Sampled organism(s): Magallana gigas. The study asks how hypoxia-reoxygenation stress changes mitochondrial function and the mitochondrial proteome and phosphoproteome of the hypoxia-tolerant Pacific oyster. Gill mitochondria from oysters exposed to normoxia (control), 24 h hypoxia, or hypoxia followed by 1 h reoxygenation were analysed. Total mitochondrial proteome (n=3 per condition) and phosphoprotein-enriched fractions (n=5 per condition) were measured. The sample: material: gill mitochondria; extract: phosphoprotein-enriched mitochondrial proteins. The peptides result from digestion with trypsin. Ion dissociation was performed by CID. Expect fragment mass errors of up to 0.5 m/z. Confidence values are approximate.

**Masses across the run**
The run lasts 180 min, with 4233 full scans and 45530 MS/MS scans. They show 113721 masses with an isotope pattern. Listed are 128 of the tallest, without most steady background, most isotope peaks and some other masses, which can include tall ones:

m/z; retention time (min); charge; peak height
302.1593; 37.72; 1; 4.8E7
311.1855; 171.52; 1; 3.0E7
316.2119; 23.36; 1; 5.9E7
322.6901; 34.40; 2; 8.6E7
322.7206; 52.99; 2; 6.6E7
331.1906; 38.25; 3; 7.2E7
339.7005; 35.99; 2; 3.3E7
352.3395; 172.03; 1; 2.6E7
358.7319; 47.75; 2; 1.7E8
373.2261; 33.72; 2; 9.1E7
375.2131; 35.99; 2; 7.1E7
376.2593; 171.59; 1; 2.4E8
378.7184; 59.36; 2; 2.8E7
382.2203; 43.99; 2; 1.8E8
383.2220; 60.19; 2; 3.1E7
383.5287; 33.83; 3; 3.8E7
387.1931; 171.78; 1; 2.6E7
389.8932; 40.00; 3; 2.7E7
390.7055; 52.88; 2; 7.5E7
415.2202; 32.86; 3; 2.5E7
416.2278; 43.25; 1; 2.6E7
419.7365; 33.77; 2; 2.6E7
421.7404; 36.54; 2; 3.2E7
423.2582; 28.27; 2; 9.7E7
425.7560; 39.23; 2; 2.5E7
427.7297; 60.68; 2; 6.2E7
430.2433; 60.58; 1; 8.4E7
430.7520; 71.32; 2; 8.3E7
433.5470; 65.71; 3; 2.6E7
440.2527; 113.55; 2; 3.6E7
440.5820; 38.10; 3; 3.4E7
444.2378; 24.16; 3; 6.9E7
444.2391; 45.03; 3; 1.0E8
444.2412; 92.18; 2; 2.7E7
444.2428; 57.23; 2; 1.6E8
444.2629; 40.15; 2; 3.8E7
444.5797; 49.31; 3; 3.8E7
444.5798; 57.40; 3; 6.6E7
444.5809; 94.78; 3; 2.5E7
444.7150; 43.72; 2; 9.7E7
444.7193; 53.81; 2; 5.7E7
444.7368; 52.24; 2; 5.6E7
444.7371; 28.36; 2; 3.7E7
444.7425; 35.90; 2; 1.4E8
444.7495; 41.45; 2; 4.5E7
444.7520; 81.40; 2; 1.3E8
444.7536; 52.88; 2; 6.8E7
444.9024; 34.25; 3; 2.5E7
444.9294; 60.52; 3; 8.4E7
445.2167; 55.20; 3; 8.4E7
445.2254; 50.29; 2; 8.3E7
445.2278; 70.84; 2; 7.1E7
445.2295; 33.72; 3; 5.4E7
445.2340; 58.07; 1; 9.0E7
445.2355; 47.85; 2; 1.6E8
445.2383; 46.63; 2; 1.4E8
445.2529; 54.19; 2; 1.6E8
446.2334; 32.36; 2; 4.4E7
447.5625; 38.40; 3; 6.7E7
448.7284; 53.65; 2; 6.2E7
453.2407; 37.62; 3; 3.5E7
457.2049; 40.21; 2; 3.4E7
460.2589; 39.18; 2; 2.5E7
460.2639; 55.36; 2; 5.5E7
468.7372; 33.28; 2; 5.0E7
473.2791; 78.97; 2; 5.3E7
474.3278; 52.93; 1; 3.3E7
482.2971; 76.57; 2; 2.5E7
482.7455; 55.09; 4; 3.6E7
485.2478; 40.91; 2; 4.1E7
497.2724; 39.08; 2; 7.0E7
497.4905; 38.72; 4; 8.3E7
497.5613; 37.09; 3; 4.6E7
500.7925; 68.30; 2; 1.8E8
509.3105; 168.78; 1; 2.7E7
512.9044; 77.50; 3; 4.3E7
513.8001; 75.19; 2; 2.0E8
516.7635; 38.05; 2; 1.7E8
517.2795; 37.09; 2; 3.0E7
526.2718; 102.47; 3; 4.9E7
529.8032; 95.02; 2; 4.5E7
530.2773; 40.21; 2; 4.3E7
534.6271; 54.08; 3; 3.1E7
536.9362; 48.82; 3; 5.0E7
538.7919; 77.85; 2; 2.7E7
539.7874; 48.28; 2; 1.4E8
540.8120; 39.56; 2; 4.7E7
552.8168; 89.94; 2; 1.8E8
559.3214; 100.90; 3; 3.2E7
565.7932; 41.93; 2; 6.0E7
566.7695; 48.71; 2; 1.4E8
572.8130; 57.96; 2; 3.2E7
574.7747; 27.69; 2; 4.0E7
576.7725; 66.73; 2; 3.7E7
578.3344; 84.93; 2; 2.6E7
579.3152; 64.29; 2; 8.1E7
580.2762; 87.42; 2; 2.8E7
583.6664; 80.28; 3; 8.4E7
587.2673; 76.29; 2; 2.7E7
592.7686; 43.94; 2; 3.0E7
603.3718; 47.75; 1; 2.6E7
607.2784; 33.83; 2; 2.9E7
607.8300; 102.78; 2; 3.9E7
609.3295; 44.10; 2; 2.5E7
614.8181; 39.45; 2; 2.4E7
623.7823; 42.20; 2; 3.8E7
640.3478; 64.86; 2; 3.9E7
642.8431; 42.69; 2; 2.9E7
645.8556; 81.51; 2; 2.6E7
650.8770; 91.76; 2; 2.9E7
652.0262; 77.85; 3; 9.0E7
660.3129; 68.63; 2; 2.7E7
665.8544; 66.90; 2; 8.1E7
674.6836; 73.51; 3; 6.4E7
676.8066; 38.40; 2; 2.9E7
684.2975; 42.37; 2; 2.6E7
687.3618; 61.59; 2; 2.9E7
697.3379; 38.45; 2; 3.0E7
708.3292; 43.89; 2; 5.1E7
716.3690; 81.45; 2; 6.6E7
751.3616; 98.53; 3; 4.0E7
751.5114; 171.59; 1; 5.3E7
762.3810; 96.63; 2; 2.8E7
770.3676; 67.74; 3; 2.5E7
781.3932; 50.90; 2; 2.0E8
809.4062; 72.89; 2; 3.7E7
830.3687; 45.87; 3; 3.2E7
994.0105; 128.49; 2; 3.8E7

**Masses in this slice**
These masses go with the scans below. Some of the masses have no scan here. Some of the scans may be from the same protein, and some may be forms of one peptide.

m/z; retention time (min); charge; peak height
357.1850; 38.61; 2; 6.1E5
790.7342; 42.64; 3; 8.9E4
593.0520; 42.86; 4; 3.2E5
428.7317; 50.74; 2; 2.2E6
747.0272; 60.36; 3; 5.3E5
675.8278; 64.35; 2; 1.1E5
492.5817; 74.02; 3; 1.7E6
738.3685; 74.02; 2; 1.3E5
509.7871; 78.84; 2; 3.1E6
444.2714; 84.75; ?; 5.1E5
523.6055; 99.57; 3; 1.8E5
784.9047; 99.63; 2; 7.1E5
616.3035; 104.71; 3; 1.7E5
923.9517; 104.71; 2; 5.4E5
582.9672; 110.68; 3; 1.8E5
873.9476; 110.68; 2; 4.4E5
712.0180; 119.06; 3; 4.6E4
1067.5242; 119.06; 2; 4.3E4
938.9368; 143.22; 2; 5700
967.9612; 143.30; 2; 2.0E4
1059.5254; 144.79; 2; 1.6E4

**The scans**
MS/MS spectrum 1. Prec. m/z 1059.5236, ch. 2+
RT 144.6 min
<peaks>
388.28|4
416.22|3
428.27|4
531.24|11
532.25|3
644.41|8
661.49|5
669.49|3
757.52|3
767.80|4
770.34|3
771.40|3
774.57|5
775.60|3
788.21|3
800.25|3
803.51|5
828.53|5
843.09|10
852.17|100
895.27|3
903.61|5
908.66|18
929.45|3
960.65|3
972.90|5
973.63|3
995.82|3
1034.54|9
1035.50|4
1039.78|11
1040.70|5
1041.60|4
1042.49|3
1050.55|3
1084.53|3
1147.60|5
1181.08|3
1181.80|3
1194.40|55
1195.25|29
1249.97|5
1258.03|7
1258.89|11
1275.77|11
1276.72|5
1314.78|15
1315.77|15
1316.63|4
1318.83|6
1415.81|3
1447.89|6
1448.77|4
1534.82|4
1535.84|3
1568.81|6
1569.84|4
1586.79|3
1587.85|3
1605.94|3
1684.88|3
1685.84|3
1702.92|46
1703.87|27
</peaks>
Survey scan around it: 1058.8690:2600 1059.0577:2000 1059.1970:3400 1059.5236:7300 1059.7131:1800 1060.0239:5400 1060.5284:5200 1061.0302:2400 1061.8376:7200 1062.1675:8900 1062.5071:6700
Labelled peaks: 416.22: b3, 644.41: y6-NH3, 661.49: y6, 757.52: y7-NH3, 774.57: y7, 775.60: y7 iso1, 803.51: y15++, 843.09: y16-H2O++ or b8, 852.17: y16++, 903.61: y8, 908.66: y17++, 1034.54: y9, 1035.50: y9 iso1, 1050.55: precursor-H2O++, 1084.53: b10, 1147.60: y10, 1258.89: y11-NH3, 1275.77: y11, 1276.72: y11 iso1, 1447.89: y13, 1448.77: y13 iso1, 1534.82: y14, 1535.84: y14 iso1, 1605.94: y15, 1684.88: y16-H2O, 1702.92: y16, 1703.87: y16 iso1
Peptide call: [Acetyl]-MEIPASGDQIMELTGDKLK
Chance of being right: 0.99

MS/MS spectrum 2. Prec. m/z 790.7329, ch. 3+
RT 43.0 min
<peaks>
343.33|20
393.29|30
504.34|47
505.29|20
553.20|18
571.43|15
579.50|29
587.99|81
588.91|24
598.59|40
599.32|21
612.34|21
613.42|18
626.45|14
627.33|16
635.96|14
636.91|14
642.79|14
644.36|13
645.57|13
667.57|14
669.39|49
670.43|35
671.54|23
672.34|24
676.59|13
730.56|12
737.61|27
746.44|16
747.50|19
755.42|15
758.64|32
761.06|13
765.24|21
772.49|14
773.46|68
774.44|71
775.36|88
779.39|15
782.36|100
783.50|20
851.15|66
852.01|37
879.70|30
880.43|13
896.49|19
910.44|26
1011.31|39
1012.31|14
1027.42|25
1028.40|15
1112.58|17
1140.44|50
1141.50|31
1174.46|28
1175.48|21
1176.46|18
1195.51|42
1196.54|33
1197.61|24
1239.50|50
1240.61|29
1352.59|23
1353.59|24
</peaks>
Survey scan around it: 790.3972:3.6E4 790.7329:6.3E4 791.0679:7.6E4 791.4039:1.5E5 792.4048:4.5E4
Labelled peaks: 587.99: b12++, 598.59: y12++, 612.34: y6, 636.91: b13++, 669.39: y7, 672.34: b14++ or a7, 737.61: b15++, 782.36: y8, 783.50: y8 iso1, 851.15: b17++, 879.70: y18++ or b18++, 896.49: y9, 1027.42: y10 or b21++, 1112.58: b23++ or y23-H2O++, 1195.51: y12, 1196.54: y12 iso1
Peptide call: KRPSGSSSSDN[Deamidated]APAMNIGPPTAVK
Chance of being right: 0.50
Not ruled out: KRPSGSSSSDNAPAMNIGPPTAVK at M+1 - 0.20
Deamidation and a 13C precursor both add about 1 Da.

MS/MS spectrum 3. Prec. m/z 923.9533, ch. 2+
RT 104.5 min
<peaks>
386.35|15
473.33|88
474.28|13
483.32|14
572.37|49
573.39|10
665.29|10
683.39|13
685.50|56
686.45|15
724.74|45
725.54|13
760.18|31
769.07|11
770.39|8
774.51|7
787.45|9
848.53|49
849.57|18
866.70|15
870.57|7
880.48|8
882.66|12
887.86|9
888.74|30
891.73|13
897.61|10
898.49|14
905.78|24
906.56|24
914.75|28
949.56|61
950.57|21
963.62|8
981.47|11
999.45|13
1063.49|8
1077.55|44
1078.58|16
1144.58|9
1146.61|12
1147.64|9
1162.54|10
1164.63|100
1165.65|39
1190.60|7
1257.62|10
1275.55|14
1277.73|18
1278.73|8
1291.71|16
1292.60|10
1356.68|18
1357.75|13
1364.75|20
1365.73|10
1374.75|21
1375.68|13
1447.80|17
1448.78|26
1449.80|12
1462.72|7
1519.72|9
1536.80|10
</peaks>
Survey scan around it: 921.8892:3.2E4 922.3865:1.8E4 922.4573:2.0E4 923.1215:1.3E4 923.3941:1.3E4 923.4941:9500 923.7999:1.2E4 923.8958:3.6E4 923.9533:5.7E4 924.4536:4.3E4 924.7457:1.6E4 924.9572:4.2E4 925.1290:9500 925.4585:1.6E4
Labelled peaks: 386.35: y4, 473.33: y5, 474.28: y5 iso1, 483.32: b4, 572.37: y6, 573.39: y6 iso1, 665.29: b6-H2O, 683.39: b6, 685.50: y7, 686.45: y7 iso1, 769.07: y15++, 770.39: b7, 848.53: y8, 849.57: y8 iso1, 870.57: a8, 880.48: b8-H2O, 898.49: b8, 949.56: y9, 950.57: y9 iso1, 981.47: b9-H2O, 999.45: b9, 1077.55: y10, 1078.58: y10 iso1, 1144.58: b10-H2O, 1146.61: y11-H2O, 1162.54: b10, 1164.63: y11, 1165.65: y11 iso1, 1257.62: b11-H2O, 1275.55: b11, 1277.73: y12, 1278.73: y12 iso1, 1356.68: b12-H2O, 1357.75: b12-H2O iso1, 1364.75: y13, 1365.73: y13 iso1, 1374.75: b12, 1375.68: b12 iso1, 1462.72: y14-NH3, 1536.80: y15
Peptide call: FYGDSLSQTYLVSGGPR
Chance of being right: 0.99

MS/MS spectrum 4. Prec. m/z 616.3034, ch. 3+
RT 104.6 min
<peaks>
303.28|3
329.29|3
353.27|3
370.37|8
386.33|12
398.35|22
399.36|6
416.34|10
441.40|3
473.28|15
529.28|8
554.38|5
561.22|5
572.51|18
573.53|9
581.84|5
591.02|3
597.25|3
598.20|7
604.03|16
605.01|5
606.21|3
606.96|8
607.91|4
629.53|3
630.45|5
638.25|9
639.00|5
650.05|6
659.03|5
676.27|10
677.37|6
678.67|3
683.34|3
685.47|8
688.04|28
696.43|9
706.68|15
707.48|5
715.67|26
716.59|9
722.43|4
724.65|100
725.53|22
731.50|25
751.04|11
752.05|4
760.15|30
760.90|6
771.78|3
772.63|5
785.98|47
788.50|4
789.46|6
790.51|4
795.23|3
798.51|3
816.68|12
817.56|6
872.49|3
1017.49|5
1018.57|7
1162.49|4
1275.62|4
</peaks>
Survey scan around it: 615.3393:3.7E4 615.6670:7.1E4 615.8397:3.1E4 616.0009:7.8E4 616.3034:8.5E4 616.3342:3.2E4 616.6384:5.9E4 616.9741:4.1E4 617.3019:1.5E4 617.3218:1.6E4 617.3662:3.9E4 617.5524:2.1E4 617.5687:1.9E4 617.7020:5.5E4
Same neutral mass as scan 3, in a different charge state and at about the same time. The peaks in common include that scan's b6, b10, b11, y4, y5, y6 and y7.
Labelled peaks: 329.29: y3, 386.33: y4, 473.28: y5, 554.38: y6-H2O, 572.51: y6, 573.53: y6 iso1, 581.84: b10++, 638.25: b11++, 683.34: b6, 685.47: y7, 688.04: b12++, 731.50: b13++ or y14-H2O++, 751.04: b14-H2O++, 760.15: b14++, 788.50: b15++, 1162.49: b10, 1275.62: b11
Peptide call: FYGDSLSQTYLVSGGPR
Chance of being right: 0.90

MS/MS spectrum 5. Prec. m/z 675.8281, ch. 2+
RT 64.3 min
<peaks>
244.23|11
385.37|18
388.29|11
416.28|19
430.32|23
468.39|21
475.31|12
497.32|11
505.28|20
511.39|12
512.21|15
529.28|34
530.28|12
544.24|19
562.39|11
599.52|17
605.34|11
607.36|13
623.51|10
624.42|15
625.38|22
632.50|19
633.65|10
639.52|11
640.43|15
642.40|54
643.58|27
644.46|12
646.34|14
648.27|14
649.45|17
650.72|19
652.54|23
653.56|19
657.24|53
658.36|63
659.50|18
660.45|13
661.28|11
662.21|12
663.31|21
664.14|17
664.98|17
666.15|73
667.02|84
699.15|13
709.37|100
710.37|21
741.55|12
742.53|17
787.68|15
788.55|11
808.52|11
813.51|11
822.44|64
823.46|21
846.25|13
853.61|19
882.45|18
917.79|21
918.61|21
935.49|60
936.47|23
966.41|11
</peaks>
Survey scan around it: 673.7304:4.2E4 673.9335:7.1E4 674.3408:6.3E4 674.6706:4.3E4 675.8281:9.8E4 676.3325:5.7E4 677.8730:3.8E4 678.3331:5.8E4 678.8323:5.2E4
Labelled peaks: 388.29: a4, 416.28: b4, 468.39: y9++, 505.28: y5, 512.21: b5-NH3, 529.28: b5, 530.28: b5 iso1, 625.38: b6-NH3, 632.50: y12++, 642.40: b6, 643.58: b6 iso1, 667.02: precursor-H2O++, 709.37: y7, 710.37: y7 iso1, 822.44: y8, 823.46: y8 iso1, 935.49: y9, 936.47: y9 iso1
Peptide call: SDNVLLGM[Oxidation]N[Deamidated]GSVK
Chance of being right: 0.85

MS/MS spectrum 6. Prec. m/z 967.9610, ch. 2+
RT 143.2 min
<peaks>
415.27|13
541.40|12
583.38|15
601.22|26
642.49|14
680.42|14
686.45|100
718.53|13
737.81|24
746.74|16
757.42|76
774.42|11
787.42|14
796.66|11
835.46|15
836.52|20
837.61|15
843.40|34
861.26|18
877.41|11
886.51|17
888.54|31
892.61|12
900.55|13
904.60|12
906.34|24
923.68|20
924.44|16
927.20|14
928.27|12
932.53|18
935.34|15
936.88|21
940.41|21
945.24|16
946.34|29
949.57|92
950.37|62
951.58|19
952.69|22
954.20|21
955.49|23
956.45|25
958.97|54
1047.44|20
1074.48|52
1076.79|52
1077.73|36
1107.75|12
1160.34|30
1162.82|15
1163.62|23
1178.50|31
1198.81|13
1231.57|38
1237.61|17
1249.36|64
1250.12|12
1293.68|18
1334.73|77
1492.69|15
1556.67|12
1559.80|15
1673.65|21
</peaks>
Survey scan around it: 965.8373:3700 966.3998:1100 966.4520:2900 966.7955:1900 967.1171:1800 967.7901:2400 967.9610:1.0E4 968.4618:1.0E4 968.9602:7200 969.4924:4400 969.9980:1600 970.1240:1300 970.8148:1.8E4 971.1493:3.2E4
Labelled peaks: 415.27: a4, 583.38: b6-H2O, 601.22: b6, 680.42: b7-H2O, 686.45: y6, 718.53: y12++, 757.42: y7, 796.66: y14++, 843.40: b8-H2O, 861.26: b8, 888.54: y8, 958.97: precursor-H2O++, 1047.44: b9, 1074.48: y9, 1178.50: b10, 1231.57: b11-H2O, 1237.61: y10, 1249.36: b11, 1334.73: y11, 1492.69: y13, 1556.67: b14-H2O, 1673.65: b15
Peptide call: [Gln->pyro-Glu]-QTMVGTPYWMAPEVVSR
Chance of being right: 0.99

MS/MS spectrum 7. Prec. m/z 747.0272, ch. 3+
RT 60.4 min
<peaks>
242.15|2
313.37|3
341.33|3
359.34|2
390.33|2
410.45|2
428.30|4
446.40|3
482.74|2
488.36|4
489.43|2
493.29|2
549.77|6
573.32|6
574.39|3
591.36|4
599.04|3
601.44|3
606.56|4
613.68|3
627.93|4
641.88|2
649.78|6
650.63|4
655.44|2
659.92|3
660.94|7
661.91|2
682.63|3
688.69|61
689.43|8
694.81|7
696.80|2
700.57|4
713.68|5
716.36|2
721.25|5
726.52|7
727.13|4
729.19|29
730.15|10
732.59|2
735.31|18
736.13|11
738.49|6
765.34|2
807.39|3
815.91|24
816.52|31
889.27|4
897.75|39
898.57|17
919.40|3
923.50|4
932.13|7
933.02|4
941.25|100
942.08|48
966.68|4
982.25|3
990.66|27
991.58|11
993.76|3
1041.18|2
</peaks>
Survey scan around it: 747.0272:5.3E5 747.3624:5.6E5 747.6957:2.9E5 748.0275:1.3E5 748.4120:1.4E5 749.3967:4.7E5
Labelled peaks: 242.15: b3-H2O, 591.36: b6-H2O, 606.56: y10++, 700.57: y12++, 729.19: y13++, 765.34: b7-H2O, 815.91: y14++, 897.75: y15++ or b16++, 941.25: y16++ or b9, 990.66: y17++, 1041.18: y18++
Peptide call: TGTVSYC[Propionamide]GTSLNC[Carbamidomethyl]QHIAVTR
Chance of being right: 0.90

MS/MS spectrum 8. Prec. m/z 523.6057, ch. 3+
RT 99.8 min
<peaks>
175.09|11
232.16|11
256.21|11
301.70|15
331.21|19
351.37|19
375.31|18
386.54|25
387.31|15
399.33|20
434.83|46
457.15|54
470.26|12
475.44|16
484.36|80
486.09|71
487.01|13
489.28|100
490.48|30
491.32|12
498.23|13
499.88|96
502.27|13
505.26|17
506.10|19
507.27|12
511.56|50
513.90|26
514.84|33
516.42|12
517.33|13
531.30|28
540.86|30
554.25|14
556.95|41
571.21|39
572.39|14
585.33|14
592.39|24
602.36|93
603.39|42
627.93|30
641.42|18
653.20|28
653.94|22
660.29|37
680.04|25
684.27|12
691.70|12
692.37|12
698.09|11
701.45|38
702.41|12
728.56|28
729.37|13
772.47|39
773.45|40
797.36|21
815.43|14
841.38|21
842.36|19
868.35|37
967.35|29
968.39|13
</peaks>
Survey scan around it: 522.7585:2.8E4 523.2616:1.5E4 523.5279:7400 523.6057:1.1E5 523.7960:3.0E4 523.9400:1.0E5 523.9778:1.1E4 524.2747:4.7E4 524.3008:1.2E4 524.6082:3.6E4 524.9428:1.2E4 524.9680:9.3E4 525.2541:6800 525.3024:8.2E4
Labelled peaks: 175.09: y1, 301.70: y5++, 351.37: y6++, 375.31: y3, 399.33: b8++, 434.83: b9++, 457.15: b5, 475.44: b10-H2O++, 484.36: b10++, 489.28: y4, 490.48: y4 iso1, 499.88: y9++, 540.86: b11++, 554.25: b6-NH3, 556.95: y10++, 571.21: b6, 572.39: b6 iso1, 585.33: y5-NH3, 592.39: y11++, 602.36: y5, 603.39: y5 iso1, 627.93: y12++, 641.42: b13++, 692.37: y13++, 698.09: b14++, 701.45: y6, 702.41: y6 iso1, 772.47: y7, 797.36: b8, 868.35: b9, 967.35: b10, 968.39: b10 iso1
Peptide call: ADQAANPEAVINSLR
Chance of being right: 0.99

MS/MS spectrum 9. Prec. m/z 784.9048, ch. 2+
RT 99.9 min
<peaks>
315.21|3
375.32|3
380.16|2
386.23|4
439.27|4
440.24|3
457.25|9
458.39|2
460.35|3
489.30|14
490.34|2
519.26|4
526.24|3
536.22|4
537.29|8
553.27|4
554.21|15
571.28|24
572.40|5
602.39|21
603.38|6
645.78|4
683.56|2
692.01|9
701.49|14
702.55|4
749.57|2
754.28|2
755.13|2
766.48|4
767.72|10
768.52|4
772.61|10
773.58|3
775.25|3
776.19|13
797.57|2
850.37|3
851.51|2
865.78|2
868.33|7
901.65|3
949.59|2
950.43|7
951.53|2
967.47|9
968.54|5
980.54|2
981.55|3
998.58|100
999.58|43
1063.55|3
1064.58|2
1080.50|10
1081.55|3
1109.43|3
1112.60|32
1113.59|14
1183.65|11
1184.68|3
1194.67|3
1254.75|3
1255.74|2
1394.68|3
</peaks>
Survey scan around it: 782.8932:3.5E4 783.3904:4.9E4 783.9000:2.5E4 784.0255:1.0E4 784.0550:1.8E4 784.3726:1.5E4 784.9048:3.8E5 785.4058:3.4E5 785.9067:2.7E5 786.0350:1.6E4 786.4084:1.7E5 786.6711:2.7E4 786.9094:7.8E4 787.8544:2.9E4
Same neutral mass as scan 8, in a different charge state and at about the same time. The peaks in common include that scan's b9, b10, y3, y4, y5, y6, y7 and y13++.
Labelled peaks: 315.21: b3, 375.32: y3, 386.23: b4, 439.27: b5-H2O, 457.25: b5, 458.39: b5 iso1, 489.30: y4, 490.34: y4 iso1, 553.27: b6-H2O, 554.21: b6-NH3, 571.28: b6, 572.40: b6 iso1, 602.39: y5, 603.38: y5 iso1, 692.01: y13++, 701.49: y6, 702.55: y6 iso1, 749.57: y14++, 772.61: y7, 773.58: y7 iso1, 776.19: precursor-H2O++, 850.37: b9-H2O, 868.33: b9, 901.65: y8, 949.59: b10-H2O, 950.43: b10-NH3, 951.53: b10-NH3 iso1, 967.47: b10, 968.54: b10 iso1, 980.54: y9-H2O, 981.55: y9-NH3, 998.58: y9, 999.58: y9 iso1, 1063.55: b11-NH3, 1064.58: b11-NH3 iso1, 1080.50: b11, 1081.55: b11 iso1, 1112.60: y10, 1113.59: y10 iso1, 1183.65: y11, 1184.68: y11 iso1, 1194.67: b12, 1254.75: y12, 1255.74: y12 iso1, 1394.68: b14
Peptide call: ADQAANPEAVINSLR
Chance of being right: 0.99

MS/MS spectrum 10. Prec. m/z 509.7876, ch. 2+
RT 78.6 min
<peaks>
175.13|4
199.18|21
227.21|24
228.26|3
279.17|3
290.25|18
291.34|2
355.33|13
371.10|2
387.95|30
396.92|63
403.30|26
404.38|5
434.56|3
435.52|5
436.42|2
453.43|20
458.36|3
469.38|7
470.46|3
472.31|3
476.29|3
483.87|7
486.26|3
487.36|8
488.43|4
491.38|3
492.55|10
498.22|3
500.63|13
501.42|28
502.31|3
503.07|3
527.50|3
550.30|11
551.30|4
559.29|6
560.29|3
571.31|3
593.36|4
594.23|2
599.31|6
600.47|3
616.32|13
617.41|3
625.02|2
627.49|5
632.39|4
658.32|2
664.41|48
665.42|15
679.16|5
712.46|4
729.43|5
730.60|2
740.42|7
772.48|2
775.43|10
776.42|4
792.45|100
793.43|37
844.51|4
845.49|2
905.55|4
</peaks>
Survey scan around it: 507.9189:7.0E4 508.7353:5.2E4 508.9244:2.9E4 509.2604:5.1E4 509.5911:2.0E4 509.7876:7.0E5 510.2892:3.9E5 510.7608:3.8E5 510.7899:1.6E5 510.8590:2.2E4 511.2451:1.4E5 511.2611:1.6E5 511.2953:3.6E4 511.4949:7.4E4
Labelled peaks: 175.13: y1, 199.18: a2, 227.21: b2, 290.25: y2, 355.33: b3, 387.95: y6-H2O++, 396.92: y6++, 403.30: y3, 404.38: y3 iso1, 453.43: y7++, 469.38: b4, 470.46: b4 iso1, 500.63: precursor-H2O++, 550.30: y4, 551.30: y4 iso1, 599.31: b5-NH3, 600.47: b5-NH3 iso1, 616.32: b5, 617.41: b5 iso1, 664.41: y5, 665.42: y5 iso1, 712.46: b6-NH3, 729.43: b6, 730.60: b6 iso1, 775.43: y6-NH3, 776.42: y6-NH3 iso1, 792.45: y6, 793.43: y6 iso1, 844.51: b7, 845.49: b7 iso1, 905.55: y7
Peptide call: LLQNFIDR
Chance of being right: 0.99

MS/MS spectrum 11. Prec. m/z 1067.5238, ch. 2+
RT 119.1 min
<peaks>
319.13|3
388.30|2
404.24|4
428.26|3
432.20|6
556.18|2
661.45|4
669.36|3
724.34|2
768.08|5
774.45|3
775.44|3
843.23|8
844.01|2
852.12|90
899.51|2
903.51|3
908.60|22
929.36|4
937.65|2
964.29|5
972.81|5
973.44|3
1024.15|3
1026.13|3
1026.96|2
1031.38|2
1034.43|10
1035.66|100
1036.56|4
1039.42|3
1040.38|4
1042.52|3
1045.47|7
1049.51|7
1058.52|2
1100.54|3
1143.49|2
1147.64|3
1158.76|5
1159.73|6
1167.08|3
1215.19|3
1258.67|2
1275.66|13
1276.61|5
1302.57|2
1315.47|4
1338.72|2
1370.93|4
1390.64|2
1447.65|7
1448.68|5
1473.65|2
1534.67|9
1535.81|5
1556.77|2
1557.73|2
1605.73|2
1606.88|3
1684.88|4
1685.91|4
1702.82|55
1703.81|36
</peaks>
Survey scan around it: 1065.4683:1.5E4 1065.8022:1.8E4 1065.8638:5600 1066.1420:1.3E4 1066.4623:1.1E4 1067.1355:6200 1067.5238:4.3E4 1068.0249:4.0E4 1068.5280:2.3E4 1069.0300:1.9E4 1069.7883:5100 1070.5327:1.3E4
Relative to scan 1, this peptide measures about 16.00 Da heavier. The peaks in common include that scan's y10, y11, y13, y14, y15, y16, y16++ and y17++. Shifted by that mass: that scan's b3 to 432.20, b10 to 1100.54.
Labelled peaks: 319.13: b2, 388.30: y3, 404.24: a3, 432.20: b3, 661.45: y6, 669.36: b6-H2O, 768.08: y14++, 774.45: y7, 852.12: y16++, 903.51: y8, 908.60: y17++, 1034.43: y9, 1100.54: b10, 1147.64: y10, 1258.67: y11-NH3, 1275.66: y11, 1276.61: y11 iso1, 1390.64: y12, 1447.65: y13, 1448.68: y13 iso1, 1473.65: b13, 1534.67: y14, 1535.81: y14 iso1, 1556.77: b14-H2O, 1557.73: b14-NH3, 1605.73: y15, 1684.88: y16-H2O, 1702.82: y16, 1703.81: y16 iso1
Peptide call: [Acetyl]-M[Oxidation]EIPASGDQIMELTGDKLK
Chance of being right: 0.99

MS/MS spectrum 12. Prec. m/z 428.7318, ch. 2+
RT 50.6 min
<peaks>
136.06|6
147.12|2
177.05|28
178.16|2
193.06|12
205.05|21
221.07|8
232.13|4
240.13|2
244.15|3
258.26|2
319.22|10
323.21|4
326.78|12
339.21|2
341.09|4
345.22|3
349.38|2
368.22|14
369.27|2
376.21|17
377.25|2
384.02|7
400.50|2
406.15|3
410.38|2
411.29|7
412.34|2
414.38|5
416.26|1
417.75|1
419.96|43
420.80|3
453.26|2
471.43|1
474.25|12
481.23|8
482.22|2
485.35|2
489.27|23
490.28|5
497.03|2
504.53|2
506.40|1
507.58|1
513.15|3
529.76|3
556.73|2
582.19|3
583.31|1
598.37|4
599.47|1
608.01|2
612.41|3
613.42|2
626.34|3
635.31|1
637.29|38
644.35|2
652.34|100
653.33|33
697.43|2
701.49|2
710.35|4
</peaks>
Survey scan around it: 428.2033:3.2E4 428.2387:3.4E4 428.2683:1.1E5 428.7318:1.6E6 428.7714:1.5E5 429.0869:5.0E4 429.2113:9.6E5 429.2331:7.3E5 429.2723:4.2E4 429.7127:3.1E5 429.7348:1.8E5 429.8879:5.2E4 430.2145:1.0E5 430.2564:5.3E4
Labelled peaks: 136.06: imm(Y), 177.05: a2, 205.05: b2, 326.78: y5++, 368.22: b3, 369.27: b3 iso1, 376.21: y3, 377.25: y3 iso1, 419.96: precursor-H2O++, 481.23: b4, 482.22: b4 iso1, 489.27: y4, 490.28: y4 iso1, 582.19: b5, 583.31: b5 iso1, 652.34: y5, 653.33: y5 iso1, 710.35: b6
Peptide call: GFYLTQK
Chance of being right: 0.99

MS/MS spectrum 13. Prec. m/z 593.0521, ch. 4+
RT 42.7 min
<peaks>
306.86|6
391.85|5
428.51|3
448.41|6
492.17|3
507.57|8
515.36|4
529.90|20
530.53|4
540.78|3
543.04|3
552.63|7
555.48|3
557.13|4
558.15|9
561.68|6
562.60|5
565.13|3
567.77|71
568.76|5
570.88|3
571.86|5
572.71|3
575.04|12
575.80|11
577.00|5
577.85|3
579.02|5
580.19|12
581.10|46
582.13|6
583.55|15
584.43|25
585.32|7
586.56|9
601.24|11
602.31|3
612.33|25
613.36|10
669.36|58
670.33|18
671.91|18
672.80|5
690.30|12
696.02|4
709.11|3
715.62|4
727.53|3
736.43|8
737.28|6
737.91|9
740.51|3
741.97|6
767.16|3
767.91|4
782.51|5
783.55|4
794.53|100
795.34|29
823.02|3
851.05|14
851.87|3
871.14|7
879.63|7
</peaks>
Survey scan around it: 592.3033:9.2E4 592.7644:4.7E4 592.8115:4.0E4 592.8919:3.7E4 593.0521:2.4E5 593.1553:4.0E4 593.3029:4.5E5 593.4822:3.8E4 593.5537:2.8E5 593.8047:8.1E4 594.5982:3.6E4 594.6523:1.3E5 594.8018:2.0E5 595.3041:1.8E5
Labelled peaks: 515.36: y5, 567.77: b17+++, 612.33: y6, 669.36: y7, 670.33: y7 iso1, 671.91: b14++, 782.51: y8, 794.53: b16++, 851.05: b17++
Peptide call: KRPSGSSSSDNAPAMNIGPPTAVK
Chance of being right: 0.90

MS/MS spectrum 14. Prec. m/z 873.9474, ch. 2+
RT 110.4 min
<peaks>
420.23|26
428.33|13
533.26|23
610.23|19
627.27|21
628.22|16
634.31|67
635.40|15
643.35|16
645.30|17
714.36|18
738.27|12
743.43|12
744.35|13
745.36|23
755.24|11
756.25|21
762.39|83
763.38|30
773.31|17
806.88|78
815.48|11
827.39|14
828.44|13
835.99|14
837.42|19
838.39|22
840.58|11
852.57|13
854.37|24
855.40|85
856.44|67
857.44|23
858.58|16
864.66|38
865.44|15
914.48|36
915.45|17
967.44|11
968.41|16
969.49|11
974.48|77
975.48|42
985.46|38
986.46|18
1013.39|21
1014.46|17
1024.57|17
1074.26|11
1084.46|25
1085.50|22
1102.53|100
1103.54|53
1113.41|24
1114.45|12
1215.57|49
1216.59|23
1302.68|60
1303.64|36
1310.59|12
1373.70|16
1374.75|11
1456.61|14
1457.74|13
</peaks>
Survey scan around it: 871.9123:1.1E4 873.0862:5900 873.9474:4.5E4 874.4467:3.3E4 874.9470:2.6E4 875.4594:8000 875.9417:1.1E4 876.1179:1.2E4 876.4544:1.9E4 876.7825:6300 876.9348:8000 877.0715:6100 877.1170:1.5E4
Labelled peaks: 420.23: y4, 533.26: y5, 627.27: b7-H2O, 634.31: y6, 635.40: y6 iso1, 645.30: b7, 744.35: y7-H2O, 755.24: b8-H2O, 756.25: b8-NH3, 762.39: y7, 763.38: y7 iso1, 773.31: b8, 854.37: b9-H2O, 864.66: precursor-H2O++, 967.44: b10-H2O, 968.41: b10-NH3, 969.49: b10-NH3 iso1, 974.48: y9, 975.48: y9 iso1, 985.46: b10, 986.46: b10 iso1, 1102.53: y10, 1103.54: y10 iso1, 1113.41: b11, 1114.45: b11 iso1, 1215.57: y11, 1216.59: y11 iso1, 1302.68: y12, 1303.64: y12 iso1, 1310.59: b13-NH3, 1373.70: y13, 1374.75: y13 iso1, 1456.61: b14, 1457.74: b14 iso1
Peptide call: SGNDASLQVIQTLEGSK
Chance of being right: 0.99

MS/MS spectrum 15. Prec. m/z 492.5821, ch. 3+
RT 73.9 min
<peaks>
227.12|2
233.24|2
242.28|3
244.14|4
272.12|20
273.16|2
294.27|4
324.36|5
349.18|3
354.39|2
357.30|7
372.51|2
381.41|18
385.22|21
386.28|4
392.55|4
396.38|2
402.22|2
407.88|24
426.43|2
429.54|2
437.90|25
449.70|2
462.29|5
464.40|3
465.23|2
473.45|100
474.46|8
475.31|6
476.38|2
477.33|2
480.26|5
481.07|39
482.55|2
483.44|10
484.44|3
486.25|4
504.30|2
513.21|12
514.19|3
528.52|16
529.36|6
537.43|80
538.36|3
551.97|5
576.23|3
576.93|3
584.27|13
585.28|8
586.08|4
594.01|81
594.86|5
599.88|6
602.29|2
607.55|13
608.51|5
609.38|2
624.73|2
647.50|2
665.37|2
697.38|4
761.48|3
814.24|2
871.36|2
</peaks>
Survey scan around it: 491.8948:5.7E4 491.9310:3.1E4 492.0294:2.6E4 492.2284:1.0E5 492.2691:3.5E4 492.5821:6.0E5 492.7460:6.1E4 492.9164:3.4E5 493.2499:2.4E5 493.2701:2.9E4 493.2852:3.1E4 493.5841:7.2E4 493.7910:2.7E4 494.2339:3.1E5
Labelled peaks: 272.12: b2-H2O, 381.41: y6++, 385.22: b3-H2O, 386.28: b3-H2O iso1, 437.90: y7++, 473.45: y8++, 513.21: b4-H2O, 528.52: y9-H2O++, 537.43: y9++, 584.27: b5-H2O, 594.01: y10++, 602.29: b5, 647.50: y5, 761.48: y6
Peptide call: EC[Carbamidomethyl]LQALNYLHSK
Chance of being right: 0.99

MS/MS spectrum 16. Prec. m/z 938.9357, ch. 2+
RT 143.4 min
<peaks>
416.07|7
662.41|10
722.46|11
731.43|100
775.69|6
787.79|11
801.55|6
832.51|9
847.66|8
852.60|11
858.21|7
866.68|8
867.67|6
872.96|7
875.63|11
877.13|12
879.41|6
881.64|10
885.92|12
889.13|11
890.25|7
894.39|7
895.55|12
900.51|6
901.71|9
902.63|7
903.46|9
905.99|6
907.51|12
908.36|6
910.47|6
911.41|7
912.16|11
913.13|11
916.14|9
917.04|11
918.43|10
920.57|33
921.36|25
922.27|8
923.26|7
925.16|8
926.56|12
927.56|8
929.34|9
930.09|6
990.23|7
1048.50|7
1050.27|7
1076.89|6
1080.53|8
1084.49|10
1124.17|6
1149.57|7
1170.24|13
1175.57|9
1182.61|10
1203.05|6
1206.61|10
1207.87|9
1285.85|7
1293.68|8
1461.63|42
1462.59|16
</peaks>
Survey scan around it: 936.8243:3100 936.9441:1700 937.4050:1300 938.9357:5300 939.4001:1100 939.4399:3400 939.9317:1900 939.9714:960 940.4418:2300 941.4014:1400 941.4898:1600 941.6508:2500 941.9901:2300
Relative to scan 1, the neutral mass is about 241.18 Da lighter. Recurring here: that scan's b3 and b10. Moved by the same mass, divided by the ion's charge: scan 1's y8 to 662.41 (y6 here), y13 to 1206.61 (y11 here), y14 to 1293.68 (y12 here), y16 to 1461.63 (y14 here), y16++ to 731.43 (y14++ here).
Labelled peaks: 416.07: b3, 662.41: y6, 722.46: y14-H2O++, 731.43: y14++, 852.60: y16++, 1084.49: b10, 1149.57: y10, 1206.61: y11, 1293.68: y12, 1461.63: y14, 1462.59: y14 iso1
Peptide call: [Acetyl]-MEIPASGDQIMELTGDK
Chance of being right: 0.98

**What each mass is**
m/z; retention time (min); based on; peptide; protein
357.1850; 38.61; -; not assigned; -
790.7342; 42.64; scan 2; KRPSGSSSSDN[Deamidated]APAMNIGPPTAVK (only a guess); non-specific serine/threonine protein kinase (A0A8W8LQI9), if the peptide is right
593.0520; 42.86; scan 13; KRPSGSSSSDNAPAMNIGPPTAVK; non-specific serine/threonine protein kinase (A0A8W8LQI9)
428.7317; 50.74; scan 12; GFYLTQK; Integrin alpha second immunoglobulin-like domain-containing protein (A0A8W8M8W7)
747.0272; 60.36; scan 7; TGTVSYC[Propionamide]GTSLNC[Carbamidomethyl]QHIAVTR; Integrin alpha second immunoglobulin-like domain-containing protein (A0A8W8M8W7)
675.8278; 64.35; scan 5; SDNVLLGM[Oxidation]N[Deamidated]GSVK; non-specific serine/threonine protein kinase (A0A8W8LQI9)
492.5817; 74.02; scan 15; EC[Carbamidomethyl]LQALNYLHSK; non-specific serine/threonine protein kinase (A0A8W8LQI9)
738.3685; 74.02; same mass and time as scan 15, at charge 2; EC[Carbamidomethyl]LQALNYLHSK; non-specific serine/threonine protein kinase (A0A8W8LQI9)
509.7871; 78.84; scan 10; LLQNFIDR; non-specific serine/threonine protein kinase (A0A8W8LQI9)
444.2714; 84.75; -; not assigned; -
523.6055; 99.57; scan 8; ADQAANPEAVINSLR; non-specific serine/threonine protein kinase (A0A8W8LQI9)
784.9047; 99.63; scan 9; ADQAANPEAVINSLR; non-specific serine/threonine protein kinase (A0A8W8LQI9)
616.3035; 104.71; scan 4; FYGDSLSQTYLVSGGPR; Integrin alpha second immunoglobulin-like domain-containing protein (A0A8W8M8W7)
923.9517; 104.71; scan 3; FYGDSLSQTYLVSGGPR; Integrin alpha second immunoglobulin-like domain-containing protein (A0A8W8M8W7)
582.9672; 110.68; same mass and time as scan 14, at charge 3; SGNDASLQVIQTLEGSK; Integrin alpha second immunoglobulin-like domain-containing protein (A0A8W8M8W7)
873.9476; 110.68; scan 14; SGNDASLQVIQTLEGSK; Integrin alpha second immunoglobulin-like domain-containing protein (A0A8W8M8W7)
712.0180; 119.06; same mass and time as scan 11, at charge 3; [Acetyl]-M[Oxidation]EIPASGDQIMELTGDKLK; Mitochondrial import receptor subunit TOM22 homolog (A0A8W8M4Y0)
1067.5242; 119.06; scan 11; [Acetyl]-M[Oxidation]EIPASGDQIMELTGDKLK; Mitochondrial import receptor subunit TOM22 homolog (A0A8W8M4Y0)
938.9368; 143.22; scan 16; [Acetyl]-MEIPASGDQIMELTGDK; Mitochondrial import receptor subunit TOM22 homolog (A0A8W8M4Y0)
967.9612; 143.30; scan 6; [Gln->pyro-Glu]-QTMVGTPYWMAPEVVSR; non-specific serine/threonine protein kinase (A0A8W8LQI9)
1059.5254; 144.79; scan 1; [Acetyl]-MEIPASGDQIMELTGDKLK; Mitochondrial import receptor subunit TOM22 homolog (A0A8W8M4Y0)

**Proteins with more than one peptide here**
- Scans 1, 11 and 16: 2 peptides of Mitochondrial import receptor subunit TOM22 homolog (A0A8W8M4Y0, Magallana gigas). These scans cover residues 1-19 of its 152 residues.
- Scans 3, 4, 7, 12 and 14: 4 peptides of Integrin alpha second immunoglobulin-like domain-containing protein (A0A8W8M8W7, Magallana gigas). These scans cover residues 68-87, 243-259, 339-355 and 402-408 of its 1121 residues.
- Scans 5, 6, 8, 9, 10, 13 and 15: 6 peptides of non-specific serine/threonine protein kinase (A0A8W8LQI9, Magallana gigas). These scans cover residues 83-106, 139-153, 383-394, 403-415, 433-449 and 504-511 of its 554 residues. Scan 2 may belong here too.